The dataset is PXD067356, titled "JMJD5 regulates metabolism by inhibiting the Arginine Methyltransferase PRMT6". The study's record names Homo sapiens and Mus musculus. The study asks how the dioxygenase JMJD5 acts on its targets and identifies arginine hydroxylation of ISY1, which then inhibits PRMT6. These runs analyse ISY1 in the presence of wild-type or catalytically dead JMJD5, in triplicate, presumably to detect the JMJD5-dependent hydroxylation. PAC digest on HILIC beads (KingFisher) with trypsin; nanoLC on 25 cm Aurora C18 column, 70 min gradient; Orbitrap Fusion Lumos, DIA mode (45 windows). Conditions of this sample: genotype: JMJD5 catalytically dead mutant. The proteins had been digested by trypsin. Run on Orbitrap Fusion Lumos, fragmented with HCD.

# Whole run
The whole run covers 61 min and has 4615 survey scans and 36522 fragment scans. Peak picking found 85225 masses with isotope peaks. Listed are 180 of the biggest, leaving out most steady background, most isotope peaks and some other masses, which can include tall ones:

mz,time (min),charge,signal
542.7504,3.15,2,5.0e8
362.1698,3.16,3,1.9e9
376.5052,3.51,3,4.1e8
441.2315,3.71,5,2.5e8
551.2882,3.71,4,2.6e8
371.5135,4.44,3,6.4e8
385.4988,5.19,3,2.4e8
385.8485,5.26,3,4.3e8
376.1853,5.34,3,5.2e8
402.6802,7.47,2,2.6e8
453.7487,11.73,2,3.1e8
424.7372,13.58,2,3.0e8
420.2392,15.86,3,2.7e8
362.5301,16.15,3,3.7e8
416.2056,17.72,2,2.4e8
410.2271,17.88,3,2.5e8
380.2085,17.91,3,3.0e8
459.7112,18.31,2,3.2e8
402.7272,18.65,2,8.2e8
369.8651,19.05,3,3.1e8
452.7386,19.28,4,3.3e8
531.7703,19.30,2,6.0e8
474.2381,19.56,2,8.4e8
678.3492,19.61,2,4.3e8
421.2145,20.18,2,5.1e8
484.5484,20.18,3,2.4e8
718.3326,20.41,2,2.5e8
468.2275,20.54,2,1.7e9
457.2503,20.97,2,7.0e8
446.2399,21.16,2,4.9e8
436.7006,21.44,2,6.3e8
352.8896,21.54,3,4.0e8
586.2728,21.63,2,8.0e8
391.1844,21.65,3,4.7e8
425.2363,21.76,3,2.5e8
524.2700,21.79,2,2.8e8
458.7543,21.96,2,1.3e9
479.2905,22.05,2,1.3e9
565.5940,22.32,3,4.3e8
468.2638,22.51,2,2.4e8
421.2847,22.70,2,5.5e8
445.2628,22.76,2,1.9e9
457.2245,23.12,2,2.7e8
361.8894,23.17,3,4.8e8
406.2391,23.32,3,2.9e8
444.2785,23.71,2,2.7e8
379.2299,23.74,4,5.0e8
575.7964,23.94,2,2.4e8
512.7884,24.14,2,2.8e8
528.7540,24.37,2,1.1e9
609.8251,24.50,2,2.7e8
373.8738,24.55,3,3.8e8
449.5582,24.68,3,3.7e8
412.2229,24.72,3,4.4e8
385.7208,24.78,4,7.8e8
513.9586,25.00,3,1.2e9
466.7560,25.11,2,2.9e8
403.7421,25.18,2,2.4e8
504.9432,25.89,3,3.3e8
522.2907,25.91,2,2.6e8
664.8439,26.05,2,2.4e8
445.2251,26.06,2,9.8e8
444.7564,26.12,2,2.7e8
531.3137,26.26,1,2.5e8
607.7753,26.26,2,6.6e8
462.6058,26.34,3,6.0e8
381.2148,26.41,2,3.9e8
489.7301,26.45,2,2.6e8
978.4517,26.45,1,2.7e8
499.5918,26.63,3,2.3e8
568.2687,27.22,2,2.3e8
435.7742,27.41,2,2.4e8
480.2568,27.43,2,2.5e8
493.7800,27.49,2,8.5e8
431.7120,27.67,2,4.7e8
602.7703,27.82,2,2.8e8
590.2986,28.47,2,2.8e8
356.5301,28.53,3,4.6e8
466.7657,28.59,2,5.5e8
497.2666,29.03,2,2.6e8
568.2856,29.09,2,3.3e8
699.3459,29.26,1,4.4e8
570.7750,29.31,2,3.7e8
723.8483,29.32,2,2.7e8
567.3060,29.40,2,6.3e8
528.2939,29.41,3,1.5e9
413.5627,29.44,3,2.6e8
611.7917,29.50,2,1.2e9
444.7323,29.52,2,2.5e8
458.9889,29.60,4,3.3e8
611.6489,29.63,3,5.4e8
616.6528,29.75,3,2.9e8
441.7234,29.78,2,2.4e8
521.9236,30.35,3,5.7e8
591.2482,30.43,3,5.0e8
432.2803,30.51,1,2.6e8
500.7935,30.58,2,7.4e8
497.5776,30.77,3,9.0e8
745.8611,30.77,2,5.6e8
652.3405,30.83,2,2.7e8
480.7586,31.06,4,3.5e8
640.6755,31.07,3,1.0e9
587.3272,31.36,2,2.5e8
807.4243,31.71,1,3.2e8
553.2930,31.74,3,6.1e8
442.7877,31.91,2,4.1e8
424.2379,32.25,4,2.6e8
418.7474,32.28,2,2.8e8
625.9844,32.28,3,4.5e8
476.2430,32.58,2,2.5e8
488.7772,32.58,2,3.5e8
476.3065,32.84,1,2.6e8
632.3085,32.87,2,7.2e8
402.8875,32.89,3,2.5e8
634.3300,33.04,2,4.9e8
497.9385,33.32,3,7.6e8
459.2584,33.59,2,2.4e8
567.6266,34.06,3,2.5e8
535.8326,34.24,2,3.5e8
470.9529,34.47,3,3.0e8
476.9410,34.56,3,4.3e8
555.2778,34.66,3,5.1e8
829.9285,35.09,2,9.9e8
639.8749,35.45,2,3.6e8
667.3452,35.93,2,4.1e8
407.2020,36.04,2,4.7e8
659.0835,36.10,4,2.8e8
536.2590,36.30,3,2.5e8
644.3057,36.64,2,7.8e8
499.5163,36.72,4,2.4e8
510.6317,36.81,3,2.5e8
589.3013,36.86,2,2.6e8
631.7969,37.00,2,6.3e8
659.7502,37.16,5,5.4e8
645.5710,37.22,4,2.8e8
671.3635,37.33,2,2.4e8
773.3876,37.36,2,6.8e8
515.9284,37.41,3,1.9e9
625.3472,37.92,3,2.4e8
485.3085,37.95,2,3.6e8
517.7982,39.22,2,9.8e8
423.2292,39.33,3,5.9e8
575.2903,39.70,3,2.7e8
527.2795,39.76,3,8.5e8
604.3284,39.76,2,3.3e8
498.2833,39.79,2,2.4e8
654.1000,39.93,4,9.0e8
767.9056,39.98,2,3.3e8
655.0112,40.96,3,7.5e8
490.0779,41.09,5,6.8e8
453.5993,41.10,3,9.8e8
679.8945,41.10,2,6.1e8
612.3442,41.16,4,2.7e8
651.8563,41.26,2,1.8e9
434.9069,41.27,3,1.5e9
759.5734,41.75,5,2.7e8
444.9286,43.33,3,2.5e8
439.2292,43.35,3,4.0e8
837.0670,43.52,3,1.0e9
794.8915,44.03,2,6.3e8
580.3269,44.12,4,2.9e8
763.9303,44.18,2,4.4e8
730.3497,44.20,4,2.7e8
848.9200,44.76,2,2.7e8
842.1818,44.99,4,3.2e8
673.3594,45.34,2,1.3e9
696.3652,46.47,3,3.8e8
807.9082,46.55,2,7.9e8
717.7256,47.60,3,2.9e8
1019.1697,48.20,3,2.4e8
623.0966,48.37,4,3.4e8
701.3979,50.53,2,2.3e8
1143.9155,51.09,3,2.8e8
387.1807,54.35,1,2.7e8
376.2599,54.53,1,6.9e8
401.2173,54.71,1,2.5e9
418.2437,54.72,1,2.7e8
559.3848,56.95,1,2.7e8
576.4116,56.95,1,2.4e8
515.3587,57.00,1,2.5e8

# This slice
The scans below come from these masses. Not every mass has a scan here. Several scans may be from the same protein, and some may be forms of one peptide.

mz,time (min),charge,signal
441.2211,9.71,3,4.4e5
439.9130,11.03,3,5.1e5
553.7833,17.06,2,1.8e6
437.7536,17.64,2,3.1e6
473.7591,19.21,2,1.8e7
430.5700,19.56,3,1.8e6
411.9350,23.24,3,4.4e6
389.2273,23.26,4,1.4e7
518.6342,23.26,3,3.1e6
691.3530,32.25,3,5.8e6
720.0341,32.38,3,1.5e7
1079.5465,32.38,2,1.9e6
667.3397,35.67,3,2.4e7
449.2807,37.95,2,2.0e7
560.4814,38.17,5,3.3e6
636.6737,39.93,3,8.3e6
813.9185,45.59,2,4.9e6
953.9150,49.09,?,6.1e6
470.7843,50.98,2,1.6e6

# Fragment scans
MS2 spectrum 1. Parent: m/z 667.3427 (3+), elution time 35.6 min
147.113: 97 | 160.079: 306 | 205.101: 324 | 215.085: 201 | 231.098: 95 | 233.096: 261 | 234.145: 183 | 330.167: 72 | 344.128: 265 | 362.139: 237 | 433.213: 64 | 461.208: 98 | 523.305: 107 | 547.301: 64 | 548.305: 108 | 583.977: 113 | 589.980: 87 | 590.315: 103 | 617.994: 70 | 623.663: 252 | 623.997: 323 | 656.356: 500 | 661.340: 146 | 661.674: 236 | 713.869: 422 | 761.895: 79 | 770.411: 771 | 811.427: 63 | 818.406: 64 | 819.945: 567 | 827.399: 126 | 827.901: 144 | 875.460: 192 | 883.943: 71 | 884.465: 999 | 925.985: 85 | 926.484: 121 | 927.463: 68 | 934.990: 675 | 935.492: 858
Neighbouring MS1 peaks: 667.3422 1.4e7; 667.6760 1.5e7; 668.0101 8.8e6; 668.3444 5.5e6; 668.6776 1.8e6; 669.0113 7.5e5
Fragment annotation: 147.11 (y1 +K) | 234.15 (y2 +S) | 548.31 (y5 +SNL) | 523.31 (y9^2) | 656.36 (y11^2 +HE) | 713.87 (y12^2 +D) | 770.41 (y13^2 +L) | 819.95 (y14^2 +V) | 884.47 (y15^2 +E) | 589.98 (y15^3) | 934.99 (y16^2 +T) | 623.66 (y16^3) | 233.10 (b2 +MT) | 362.14 (b3 +E) | 461.21 (b4 +V) | 827.40 (b14^2) | 883.94 (b15^2 +L) | 927.46 (b16^2 +S) | 761.90 (y13-NH3^2) | 811.43 (y14-NH3^2) | 875.46 (y15-H2O^2) | 925.99 (y16-H2O^2) | 926.48 (y16-NH3^2) | 215.09 (b2-H2O) | 344.13 (b3-H2O) | 205.10 (a2) | 433.21 (a4) | 661.34 (precursor-H2O^3) | 661.67 (precursor-NH3^3) | 231.10 (internal TE) | 330.17 (internal TEV) | 590.32 (y15^3 iso1) | 624.00 (y16^3 iso1) | 827.90 (b14^2 iso1) | 935.49 (y16^2 iso1)
Potential peptides:
1. MTEVLDHEERVISNLSK	near certain, 99%
From: Tuftelin-interacting protein 11 (TFIP11, Q9UBB9)

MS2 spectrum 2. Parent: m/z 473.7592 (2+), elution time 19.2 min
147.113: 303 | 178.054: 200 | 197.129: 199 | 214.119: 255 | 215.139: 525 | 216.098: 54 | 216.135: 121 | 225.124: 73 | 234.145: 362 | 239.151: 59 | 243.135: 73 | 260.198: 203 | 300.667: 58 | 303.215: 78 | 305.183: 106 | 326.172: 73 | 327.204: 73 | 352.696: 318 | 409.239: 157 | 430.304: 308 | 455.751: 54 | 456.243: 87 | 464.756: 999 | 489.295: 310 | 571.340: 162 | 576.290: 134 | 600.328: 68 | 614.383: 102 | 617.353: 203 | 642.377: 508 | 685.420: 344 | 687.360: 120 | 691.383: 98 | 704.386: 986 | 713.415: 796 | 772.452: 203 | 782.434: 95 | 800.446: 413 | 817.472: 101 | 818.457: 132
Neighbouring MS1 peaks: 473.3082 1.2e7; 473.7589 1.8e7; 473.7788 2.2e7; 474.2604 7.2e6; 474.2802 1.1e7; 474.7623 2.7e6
Fragment annotation: 147.11 (y1 +K) | 303.22 (y2 +R) | 489.30 (y3 +W) | 617.35 (y4 +Q) | 704.39 (y5 +S) | 352.70 (y5^2) | 817.47 (y6 +L) | 409.24 (y6^2) | 243.14 (b2 +EL) | 600.33 (y4-NH3) | 300.67 (y4-NH3^2) | 687.36 (y5-NH3) | 800.45 (y6-NH3) | 225.12 (b2-H2O) | 215.14 (a2) | 464.76 (precursor-H2O^2) | 216.10 (internal SQ)
Potential peptides:
1. ELSQWRK	very likely, 95%
From: Tuftelin-interacting protein 11 (TFIP11, Q9UBB9)
Apparently also in the isolation window: VRAMLAASK/2 at m/z 473.78, with 234.15 (y2) | 305.18 (y3) | 571.34 (b5) | 642.38 (b6) | 691.38 (y7) | 713.42 (b7)

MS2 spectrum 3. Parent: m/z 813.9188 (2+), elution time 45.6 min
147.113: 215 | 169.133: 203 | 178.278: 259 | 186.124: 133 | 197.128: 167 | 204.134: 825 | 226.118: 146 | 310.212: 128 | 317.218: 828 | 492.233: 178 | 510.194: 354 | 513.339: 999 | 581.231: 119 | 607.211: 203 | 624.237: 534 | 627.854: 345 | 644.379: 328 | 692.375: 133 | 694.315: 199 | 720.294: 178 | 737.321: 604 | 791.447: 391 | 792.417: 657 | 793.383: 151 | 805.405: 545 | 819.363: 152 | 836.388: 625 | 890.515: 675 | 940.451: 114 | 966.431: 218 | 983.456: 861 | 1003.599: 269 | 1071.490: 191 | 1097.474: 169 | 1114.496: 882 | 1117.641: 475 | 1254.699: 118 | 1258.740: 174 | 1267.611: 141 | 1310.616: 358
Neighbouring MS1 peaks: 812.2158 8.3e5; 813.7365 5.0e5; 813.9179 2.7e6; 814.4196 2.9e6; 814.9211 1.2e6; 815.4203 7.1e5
Fragment annotation: 147.11 (y1 +K) | 204.13 (y2 +G) | 317.22 (y3 +I) | 513.34 (y5 +PV) | 644.38 (y6 +M) | 791.45 (y7 +F) | 890.52 (y8 +V) | 1003.60 (y9 +I) | 1117.64 (y10 +N) | 1254.70 (y11 +H) | 627.85 (y11^2) | 692.38 (y12^2 +E) | 510.19 (b4) | 624.24 (b5 +N) | 737.32 (b6 +I) | 836.39 (b7 +V) | 983.46 (b8 +F) | 492.23 (b8^2) | 1114.50 (b9 +M) | 1310.62 (b11 +PV) | 186.12 (y2-H2O) | 607.21 (b5-NH3) | 720.29 (b6-NH3) | 819.36 (b7-NH3) | 966.43 (b8-NH3) | 1097.47 (b9-NH3) | 805.41 (precursor-NH3^2) | 169.13 (internal PV-CO) | 197.13 (internal PV) | 310.21 (internal PVI)
Potential peptides:
1. [+43.0058]-AEEHNIVFMPVIGK	likely, 80%
From: Tuftelin-interacting protein 11 (TFIP11, Q9UBB9), if the peptide is right

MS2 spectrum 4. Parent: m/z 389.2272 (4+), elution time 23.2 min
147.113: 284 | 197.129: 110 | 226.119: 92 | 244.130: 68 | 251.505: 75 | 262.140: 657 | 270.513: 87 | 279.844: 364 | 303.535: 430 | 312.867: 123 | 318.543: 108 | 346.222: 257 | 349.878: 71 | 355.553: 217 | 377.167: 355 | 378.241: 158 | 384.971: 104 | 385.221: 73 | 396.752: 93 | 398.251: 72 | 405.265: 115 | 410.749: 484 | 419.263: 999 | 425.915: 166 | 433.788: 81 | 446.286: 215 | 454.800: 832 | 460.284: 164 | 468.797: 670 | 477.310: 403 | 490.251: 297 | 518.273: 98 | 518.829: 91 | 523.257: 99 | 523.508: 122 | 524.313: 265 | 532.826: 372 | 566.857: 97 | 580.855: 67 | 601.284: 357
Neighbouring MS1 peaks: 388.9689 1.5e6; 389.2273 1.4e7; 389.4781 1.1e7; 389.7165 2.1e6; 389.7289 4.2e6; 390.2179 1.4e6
Fragment annotation: 147.11 (y1 +K) | 262.14 (y2 +D) | 377.17 (y3 +D) | 490.25 (y4 +L) | 419.26 (b7^2) | 279.84 (b7^3) | 468.80 (b8^2 +V) | 312.87 (b8^3) | 532.83 (b9^2 +Q) | 355.55 (b9^3) | 244.13 (y2-H2O) | 601.28 (y5-NH3) | 410.75 (b7-NH3^2) | 460.28 (b8-NH3^2) | 524.31 (b9-NH3^2) | 580.86 (b10-NH3^2) | 384.97 (precursor-NH3^4) | 385.22 (precursor-NH3^4 iso1)
Potential peptides:
1. RRRPTLGVQLDDK	near certain, 99%
From: THO complex subunit 5 (THOC5, Q13769)

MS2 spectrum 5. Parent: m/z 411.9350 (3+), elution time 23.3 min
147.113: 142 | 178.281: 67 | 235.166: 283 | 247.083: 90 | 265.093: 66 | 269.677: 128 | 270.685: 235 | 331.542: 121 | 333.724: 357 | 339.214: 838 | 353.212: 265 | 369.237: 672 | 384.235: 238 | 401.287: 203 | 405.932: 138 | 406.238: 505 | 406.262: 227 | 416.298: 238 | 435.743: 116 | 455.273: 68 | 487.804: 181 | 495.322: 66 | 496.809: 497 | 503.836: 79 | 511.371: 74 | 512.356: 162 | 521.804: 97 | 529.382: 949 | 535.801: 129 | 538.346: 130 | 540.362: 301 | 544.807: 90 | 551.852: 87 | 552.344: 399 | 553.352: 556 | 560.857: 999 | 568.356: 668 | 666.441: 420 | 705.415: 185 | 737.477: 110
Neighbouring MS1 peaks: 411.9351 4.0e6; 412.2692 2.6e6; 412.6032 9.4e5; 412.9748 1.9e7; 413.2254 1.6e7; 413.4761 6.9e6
Fragment annotation: 147.11 (y1 +K) | 416.30 (y3 +RL) | 529.38 (y4 +I) | 666.44 (y5 +H) | 333.72 (y5^2) | 737.48 (y6 +A) | 503.84 (y8^2 +RL) | 560.86 (y9^2 +N) | 384.24 (b3 +LNR) | 568.36 (b5 +LA) | 705.42 (b6 +H) | 353.21 (b6^2) | 487.80 (b8^2 +IR) | 511.37 (y4-H2O) | 512.36 (y4-NH3) | 495.32 (y8-NH3^2) | 552.34 (y9-NH3^2) | 540.36 (a5) | 405.93 (precursor-H2O^3) | 406.26 (precursor-NH3^3) | 455.27 (internal NRLA)
Potential peptides:
1. LNRLAHIRLK	near certain, 99%
From: THO complex subunit 5 (THOC5, Q13769)

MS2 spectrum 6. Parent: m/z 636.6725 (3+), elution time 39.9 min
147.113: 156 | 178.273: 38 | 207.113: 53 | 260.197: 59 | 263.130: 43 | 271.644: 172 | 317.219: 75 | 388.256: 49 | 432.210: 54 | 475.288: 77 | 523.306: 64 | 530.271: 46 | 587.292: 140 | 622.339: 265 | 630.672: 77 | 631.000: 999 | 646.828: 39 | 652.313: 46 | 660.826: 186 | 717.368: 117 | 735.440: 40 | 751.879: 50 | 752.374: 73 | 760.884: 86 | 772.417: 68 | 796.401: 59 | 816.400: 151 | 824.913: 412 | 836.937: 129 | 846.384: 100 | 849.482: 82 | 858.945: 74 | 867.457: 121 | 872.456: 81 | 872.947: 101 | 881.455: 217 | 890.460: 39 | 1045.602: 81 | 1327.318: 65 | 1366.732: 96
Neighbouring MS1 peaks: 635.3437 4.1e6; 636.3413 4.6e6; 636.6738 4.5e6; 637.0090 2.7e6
Fragment annotation: 147.11 (y1 +K) | 260.20 (y2 +L) | 317.22 (y3 +G) | 388.26 (y4 +A) | 475.29 (y5 +S) | 735.44 (y7 +FI) | 849.48 (y8 +N) | 1045.60 (y10 +PV) | 523.31 (y10^2) | 1366.73 (y13 +YSA) | 271.64 (b4^2) | 432.21 (b7^2 +YSA) | 530.27 (b9^2 +PV) | 587.29 (b10^2 +N) | 660.83 (b11^2 +F) | 717.37 (b12^2 +I) | 760.88 (b13^2 +S) | 796.40 (b14^2 +A) | 824.91 (b15^2 +G) | 881.46 (b16^2 +L) | 263.13 (b4-NH3^2) | 846.38 (b7-NH3) | 652.31 (b11-NH3^2) | 751.88 (b13-H2O^2) | 752.37 (b13-NH3^2) | 816.40 (b15-NH3^2) | 872.46 (b16-H2O^2) | 872.95 (b16-NH3^2) | 630.67 (precursor-H2O^3) | 631.00 (precursor-NH3^3)
Potential peptides:
1. [+43.0058]-RARDYSAPVNFISAGLK	likely, 70%
From: Tuftelin-interacting protein 11 (TFIP11, Q9UBB9), if the peptide is right

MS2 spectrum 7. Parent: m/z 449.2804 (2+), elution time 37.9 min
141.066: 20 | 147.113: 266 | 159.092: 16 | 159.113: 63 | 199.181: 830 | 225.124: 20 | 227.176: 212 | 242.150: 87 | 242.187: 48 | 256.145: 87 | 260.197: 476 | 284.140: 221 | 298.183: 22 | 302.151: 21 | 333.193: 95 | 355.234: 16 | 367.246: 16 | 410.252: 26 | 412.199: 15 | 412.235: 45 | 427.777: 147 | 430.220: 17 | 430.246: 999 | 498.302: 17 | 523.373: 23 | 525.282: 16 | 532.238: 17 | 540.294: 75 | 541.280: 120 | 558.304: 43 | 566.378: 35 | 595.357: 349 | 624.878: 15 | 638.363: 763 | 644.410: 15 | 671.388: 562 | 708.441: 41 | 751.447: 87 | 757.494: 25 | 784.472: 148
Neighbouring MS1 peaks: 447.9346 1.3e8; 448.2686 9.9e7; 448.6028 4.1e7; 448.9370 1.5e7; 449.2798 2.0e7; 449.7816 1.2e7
Fragment annotation: 147.11 (y1 +K) | 333.19 (y2 +W) | 430.25 (y3 +P) | 558.30 (y4 +Q) | 671.39 (y5 +L) | 784.47 (y6 +I) | 227.18 (b2 +LI) | 751.45 (b6) | 412.24 (y3-H2O) | 540.29 (y4-H2O) | 541.28 (y4-NH3) | 199.18 (a2) | 242.15 (internal LQ) | 256.15 (internal PW-CO) | 284.14 (internal PW) | 355.23 (internal ILQ) | 412.20 (internal QPW) | 525.28 (internal LQPW) | 159.09 (Imm-W)
Potential peptides:
1. LILQPWK	near certain, 99%
From: Tuftelin-interacting protein 11 (TFIP11, Q9UBB9)

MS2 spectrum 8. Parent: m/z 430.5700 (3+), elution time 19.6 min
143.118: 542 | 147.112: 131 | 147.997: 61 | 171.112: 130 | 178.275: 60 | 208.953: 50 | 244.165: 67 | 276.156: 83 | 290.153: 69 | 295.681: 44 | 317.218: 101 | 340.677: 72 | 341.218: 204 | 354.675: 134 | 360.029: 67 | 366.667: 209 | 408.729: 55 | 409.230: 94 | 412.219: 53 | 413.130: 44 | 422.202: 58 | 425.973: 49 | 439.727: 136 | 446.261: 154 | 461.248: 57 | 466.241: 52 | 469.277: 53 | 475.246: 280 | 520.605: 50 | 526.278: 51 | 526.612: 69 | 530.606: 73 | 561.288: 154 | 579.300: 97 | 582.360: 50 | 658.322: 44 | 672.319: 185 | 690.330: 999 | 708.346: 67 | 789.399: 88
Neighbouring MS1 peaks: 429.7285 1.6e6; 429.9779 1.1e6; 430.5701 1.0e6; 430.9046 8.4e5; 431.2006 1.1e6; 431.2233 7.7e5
Fragment annotation: 147.11 (y1 +K) | 244.17 (y2 +P) | 341.22 (y3 +P) | 469.28 (y5 +GA) | 582.36 (y6 +L) | 171.11 (b2 +LG) | 579.30 (b5 +RDH) | 290.15 (b5^2) | 708.35 (b6 +E) | 354.68 (b6^2) | 439.73 (b8^2 +LG) | 475.25 (b9^2 +A) | 561.29 (b5-H2O) | 690.33 (b6-H2O) | 466.24 (b9-H2O^2) | 143.12 (a2)
Potential peptides:
1. LGRDHELGAPPK	near certain, 99%
From: Transcriptional adapter 3 (TADA3, O75528)

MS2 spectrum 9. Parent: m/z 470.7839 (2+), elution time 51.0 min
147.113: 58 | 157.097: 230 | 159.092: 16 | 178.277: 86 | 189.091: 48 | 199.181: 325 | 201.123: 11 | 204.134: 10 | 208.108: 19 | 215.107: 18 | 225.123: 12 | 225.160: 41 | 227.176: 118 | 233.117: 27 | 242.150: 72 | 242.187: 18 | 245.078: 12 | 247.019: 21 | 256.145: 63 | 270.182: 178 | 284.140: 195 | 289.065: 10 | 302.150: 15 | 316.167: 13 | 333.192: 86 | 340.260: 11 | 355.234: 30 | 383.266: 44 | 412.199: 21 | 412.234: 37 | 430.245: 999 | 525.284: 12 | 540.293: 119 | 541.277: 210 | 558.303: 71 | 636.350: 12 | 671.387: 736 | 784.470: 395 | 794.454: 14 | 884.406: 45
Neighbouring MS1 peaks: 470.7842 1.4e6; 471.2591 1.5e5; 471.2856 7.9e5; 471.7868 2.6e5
Against scan 7, this peptide measures about 43.01 Da heavier. Shared peaks include that scan's y1, y2, y3, y4, y5 and y6. Moved by the same mass: that scan's b2 to 270.18, b6 to 794.45.
Fragment annotation: 147.11 (y1 +K) | 333.19 (y2 +W) | 430.25 (y3 +P) | 558.30 (y4 +Q) | 671.39 (y5 +L) | 784.47 (y6 +I) | 157.10 (b1 +[+43.0058]-L) | 270.18 (b2 +I) | 383.27 (b3 +L) | 794.45 (b6 +QPW) | 316.17 (y2-NH3) | 412.23 (y3-H2O) | 540.29 (y4-H2O) | 541.28 (y4-NH3) | 242.19 (a2) | 199.18 (internal IL-CO) | 227.18 (internal IL) | 242.15 (internal LQ) | 256.15 (internal PW-CO) | 284.14 (internal PW) | 355.23 (internal ILQ) | 412.20 (internal QPW) | 525.28 (internal LQPW) | 159.09 (Imm-W)
Potential peptides:
1. [+43.0058]-LILQPWK	very likely, 90%
From: Tuftelin-interacting protein 11 (TFIP11, Q9UBB9)

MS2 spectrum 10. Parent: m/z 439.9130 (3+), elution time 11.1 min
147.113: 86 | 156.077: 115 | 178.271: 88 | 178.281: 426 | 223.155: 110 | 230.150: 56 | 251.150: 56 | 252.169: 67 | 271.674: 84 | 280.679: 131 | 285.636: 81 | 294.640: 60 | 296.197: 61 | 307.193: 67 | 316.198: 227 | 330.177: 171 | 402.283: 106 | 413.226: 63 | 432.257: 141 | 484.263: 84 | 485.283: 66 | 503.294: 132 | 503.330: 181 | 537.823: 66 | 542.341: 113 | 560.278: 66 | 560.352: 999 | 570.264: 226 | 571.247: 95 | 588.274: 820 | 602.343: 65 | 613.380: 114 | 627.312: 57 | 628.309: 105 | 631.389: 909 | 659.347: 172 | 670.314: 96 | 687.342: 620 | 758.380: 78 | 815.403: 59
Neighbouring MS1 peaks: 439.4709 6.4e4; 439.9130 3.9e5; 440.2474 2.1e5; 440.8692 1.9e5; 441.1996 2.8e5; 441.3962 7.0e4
Fragment annotation: 147.11 (y1 +K) | 402.28 (y3 +VR) | 503.33 (y4 +T) | 252.17 (y4^2) | 560.35 (y5 +G) | 280.68 (y5^2) | 631.39 (y6 +A) | 316.20 (y6^2) | 537.82 (y10^2) | 602.34 (y11^2 +E) | 588.27 (b5) | 294.64 (b5^2) | 687.34 (b6 +V) | 758.38 (b7 +A) | 815.40 (b8 +G) | 542.34 (y5-H2O) | 271.67 (y5-H2O^2) | 613.38 (y6-H2O) | 307.19 (y6-H2O^2) | 570.26 (b5-H2O) | 571.25 (b5-NH3) | 285.64 (b5-H2O^2) | 670.31 (b6-NH3) | 560.28 (a5) | 659.35 (a6)
Potential peptides:
1. NERTSVAGTVRK	near certain, 99%
From: NAD-dependent protein deacetylase sirtuin-1 (SIRT1, Q96EB6)

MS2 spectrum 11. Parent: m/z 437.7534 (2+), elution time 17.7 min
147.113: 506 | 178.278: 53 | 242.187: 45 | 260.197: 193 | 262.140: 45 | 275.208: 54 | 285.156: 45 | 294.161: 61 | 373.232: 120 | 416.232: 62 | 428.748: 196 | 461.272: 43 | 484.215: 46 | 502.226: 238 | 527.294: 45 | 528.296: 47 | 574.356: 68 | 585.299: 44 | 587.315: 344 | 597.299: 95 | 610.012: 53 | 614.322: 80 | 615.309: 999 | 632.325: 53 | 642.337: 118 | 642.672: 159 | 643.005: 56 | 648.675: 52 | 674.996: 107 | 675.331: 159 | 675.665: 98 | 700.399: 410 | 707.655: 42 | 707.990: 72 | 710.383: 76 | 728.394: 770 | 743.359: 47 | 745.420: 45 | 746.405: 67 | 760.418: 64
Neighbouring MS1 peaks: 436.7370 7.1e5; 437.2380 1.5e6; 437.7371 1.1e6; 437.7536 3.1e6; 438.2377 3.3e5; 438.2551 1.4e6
Fragment annotation: 147.11 (y1 +K) | 260.20 (y2 +L) | 373.23 (y6^2) | 502.23 (b4) | 615.31 (b5 +I) | 728.39 (b6 +L) | 242.19 (y2-H2O) | 484.22 (b4-H2O) | 597.30 (b5-H2O) | 710.38 (b6-H2O) | 587.32 (a5) | 700.40 (a6) | 428.75 (precursor-H2O^2)
Potential peptides:
1. ERESILK	very likely, 90%
From: Transcriptional adapter 3 (TADA3, O75528)

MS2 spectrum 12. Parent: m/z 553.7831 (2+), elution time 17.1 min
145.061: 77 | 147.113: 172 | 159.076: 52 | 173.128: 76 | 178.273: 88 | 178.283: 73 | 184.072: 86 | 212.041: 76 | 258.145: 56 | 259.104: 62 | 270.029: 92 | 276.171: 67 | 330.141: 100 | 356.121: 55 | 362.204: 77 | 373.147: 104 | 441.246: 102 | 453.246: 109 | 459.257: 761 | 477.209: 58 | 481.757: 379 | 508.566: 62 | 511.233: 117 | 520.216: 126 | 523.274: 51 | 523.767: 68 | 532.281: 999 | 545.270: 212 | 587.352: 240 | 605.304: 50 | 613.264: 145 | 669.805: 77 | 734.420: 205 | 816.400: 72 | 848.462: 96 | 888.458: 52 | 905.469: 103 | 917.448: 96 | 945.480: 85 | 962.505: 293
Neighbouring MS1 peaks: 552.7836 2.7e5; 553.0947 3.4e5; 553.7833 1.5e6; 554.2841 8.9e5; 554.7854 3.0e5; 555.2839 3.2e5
Fragment annotation: 147.11 (y1 +K) | 362.20 (y3 +SQ) | 459.26 (y4 +P) | 587.35 (y5 +K) | 734.42 (y6 +F) | 848.46 (y7 +N) | 453.25 (y8^2 +G) | 962.51 (y9 +G) | 481.76 (y9^2) | 145.06 (b1 +[+43.0058]-T) | 259.10 (b3 +GG) | 373.15 (b4 +N) | 520.22 (b5 +F) | 258.15 (y2-NH3) | 441.25 (y4-H2O) | 888.46 (y8-NH3) | 945.48 (y9-NH3) | 184.07 (b2-H2O) | 356.12 (b4-NH3) | 545.27 (precursor-NH3^2) | 276.17 (internal FK)
Potential peptides:
1. [+43.0058]-TGGNFKPSQK	very likely, 90%
From: Tuftelin-interacting protein 11 (TFIP11, Q9UBB9)

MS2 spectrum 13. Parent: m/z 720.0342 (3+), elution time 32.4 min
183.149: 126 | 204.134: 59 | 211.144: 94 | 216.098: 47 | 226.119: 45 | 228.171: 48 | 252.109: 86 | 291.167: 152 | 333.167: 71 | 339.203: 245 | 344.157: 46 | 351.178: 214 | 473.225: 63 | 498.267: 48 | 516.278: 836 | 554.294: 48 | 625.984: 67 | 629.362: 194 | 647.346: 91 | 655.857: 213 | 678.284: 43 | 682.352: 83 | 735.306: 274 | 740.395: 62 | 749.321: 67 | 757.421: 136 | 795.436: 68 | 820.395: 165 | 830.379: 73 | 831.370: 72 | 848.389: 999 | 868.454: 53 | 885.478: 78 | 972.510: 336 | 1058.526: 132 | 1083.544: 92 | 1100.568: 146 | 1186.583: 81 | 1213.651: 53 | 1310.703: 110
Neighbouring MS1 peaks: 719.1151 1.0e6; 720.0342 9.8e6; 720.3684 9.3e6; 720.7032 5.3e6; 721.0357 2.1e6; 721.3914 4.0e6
Fragment annotation: 204.13 (y2 +GK) | 291.17 (y3 +S) | 516.28 (y5 +PQ) | 629.36 (y6 +L) | 757.42 (y7 +Q) | 885.48 (y8 +Q) | 972.51 (y9 +S) | 1100.57 (y10 +Q) | 1213.65 (y11 +L) | 1310.70 (y12 +P) | 655.86 (y12^2) | 252.11 (b2 +HN) | 351.18 (b3 +V) | 678.28 (b6 +PDD) | 735.31 (b7 +G) | 848.39 (b8 +L) | 473.23 (b9^2 +P) | 1058.53 (b10 +L) | 1186.58 (b11 +Q) | 498.27 (y5-H2O) | 740.40 (y7-NH3) | 868.45 (y8-NH3) | 1083.54 (y10-NH3) | 647.35 (y12-NH3^2) | 333.17 (b3-H2O) | 830.38 (b8-H2O) | 831.37 (b8-NH3) | 820.40 (a8) | 183.15 (internal LP-CO) | 211.14 (internal LP) | 216.10 (internal QS) | 226.12 (internal PQ) | 339.20 (internal PLQ) | 344.16 (internal QSQ) | 554.29 (internal PLQSQ) | 682.35 (internal PLQSQQ)
Potential peptides:
1. HNVPDDGLPLQSQQLPQSGK	near certain, 99%
From: Tuftelin-interacting protein 11 (TFIP11, Q9UBB9)

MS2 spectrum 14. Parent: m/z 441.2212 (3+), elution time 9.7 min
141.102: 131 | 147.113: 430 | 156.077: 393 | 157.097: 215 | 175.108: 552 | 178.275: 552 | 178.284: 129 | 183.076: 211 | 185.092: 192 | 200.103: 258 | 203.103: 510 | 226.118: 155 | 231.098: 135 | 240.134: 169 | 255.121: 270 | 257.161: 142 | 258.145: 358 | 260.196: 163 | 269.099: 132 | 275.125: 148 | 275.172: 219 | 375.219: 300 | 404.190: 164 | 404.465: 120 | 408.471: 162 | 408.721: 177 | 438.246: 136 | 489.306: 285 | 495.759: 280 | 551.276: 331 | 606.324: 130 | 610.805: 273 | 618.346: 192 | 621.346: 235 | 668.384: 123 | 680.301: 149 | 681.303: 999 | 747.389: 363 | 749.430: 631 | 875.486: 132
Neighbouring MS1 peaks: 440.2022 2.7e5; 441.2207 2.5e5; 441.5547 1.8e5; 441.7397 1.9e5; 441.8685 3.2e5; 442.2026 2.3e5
Fragment annotation: 147.11 (y1 +K) | 275.17 (y2 +Q) | 489.31 (y4 +TI) | 618.35 (y5 +E) | 747.39 (y6 +E) | 875.49 (y7 +K) | 438.25 (y7^2) | 495.76 (y8^2 +D) | 610.81 (y10^2 +TE) | 203.10 (b2 +TT) | 257.16 (y2-H2O) | 258.15 (y2-NH3) | 551.28 (y9-H2O^2) | 185.09 (b2-H2O) | 175.11 (a2)
Potential peptides:
1. TTEDKEETIQK	near certain, 99%
From: DNA-directed RNA polymerase III subunit RPC7-like (POLR3GL, Q9BT43)

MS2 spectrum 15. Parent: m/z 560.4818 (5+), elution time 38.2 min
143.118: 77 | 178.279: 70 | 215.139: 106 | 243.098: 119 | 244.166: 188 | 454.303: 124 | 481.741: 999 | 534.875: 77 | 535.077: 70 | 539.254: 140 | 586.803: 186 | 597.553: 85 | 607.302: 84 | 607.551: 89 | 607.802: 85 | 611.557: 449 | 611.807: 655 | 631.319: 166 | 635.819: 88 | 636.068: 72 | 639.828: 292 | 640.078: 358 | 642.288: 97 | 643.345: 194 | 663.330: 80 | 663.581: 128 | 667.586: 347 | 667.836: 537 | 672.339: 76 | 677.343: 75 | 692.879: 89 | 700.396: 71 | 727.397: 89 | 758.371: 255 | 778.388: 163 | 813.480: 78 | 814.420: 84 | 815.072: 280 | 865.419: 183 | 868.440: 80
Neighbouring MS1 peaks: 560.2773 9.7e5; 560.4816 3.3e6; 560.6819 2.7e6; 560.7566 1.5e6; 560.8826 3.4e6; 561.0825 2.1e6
Fragment annotation: 586.80 (y9^2) | 643.35 (y10^2 +I) | 692.88 (y11^2 +V) | 814.42 (y13^2 +NE) | 677.34 (y16^3 +HHQ) | 758.37 (y18^3 +NE) | 815.07 (y20^3 +GL) | 243.10 (b2 +[+42.0106]-AE)
Potential peptides:
1. [+42.0106]-AELGLNEHHQNEVINYMRFARSK	very likely, 90%
From: Leucine zipper transcription factor-like protein 1 (LZTFL1, Q9NQ48)

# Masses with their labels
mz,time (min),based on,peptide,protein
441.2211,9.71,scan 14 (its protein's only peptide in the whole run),TTEDKEETIQK,POLR3GL (rests on one peptide)
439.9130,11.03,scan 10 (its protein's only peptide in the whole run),NERTSVAGTVRK,SIRT1 (rests on one peptide)
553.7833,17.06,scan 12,[+43.0058]-TGGNFKPSQK,TFIP11
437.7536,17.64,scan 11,ERESILK,TADA3
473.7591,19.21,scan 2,ELSQWRK,TFIP11
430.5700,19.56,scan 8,LGRDHELGAPPK,TADA3
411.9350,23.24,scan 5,LNRLAHIRLK,THOC5
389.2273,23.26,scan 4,RRRPTLGVQLDDK,THOC5
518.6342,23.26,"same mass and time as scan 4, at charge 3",RRRPTLGVQLDDK,THOC5
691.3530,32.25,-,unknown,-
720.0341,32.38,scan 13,HNVPDDGLPLQSQQLPQSGK,TFIP11
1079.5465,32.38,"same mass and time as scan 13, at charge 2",HNVPDDGLPLQSQQLPQSGK,TFIP11
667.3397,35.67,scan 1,MTEVLDHEERVISNLSK,TFIP11
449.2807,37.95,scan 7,LILQPWK,TFIP11
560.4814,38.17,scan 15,[+42.0106]-AELGLNEHHQNEVINYMRFARSK,LZTFL1
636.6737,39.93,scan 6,[+43.0058]-RARDYSAPVNFISAGLK (uncertain),"TFIP11, if the peptide is right"
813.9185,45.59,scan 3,[+43.0058]-AEEHNIVFMPVIGK (uncertain),"TFIP11, if the peptide is right"
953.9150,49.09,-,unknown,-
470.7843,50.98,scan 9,[+43.0058]-LILQPWK,TFIP11

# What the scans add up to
- Scans 1, 2, 7, 9, 12 and 13: 5 peptides of Tuftelin-interacting protein 11 (TFIP11, Q9UBB9). These scans cover residues 121-130, 221-227, 289-308, 359-375 and 590-596 of its 837 residues. Scans 3 and 6 may belong here too.
- Scans 4 and 5: 2 peptides of THO complex subunit 5 (THOC5, Q13769). These scans cover residues 101-110 and 324-336 of its 683 residues.
- Scans 8 and 11: 2 peptides of Transcriptional adapter 3 (TADA3, O75528). These scans cover residues 86-97 and 422-428 of its 432 residues.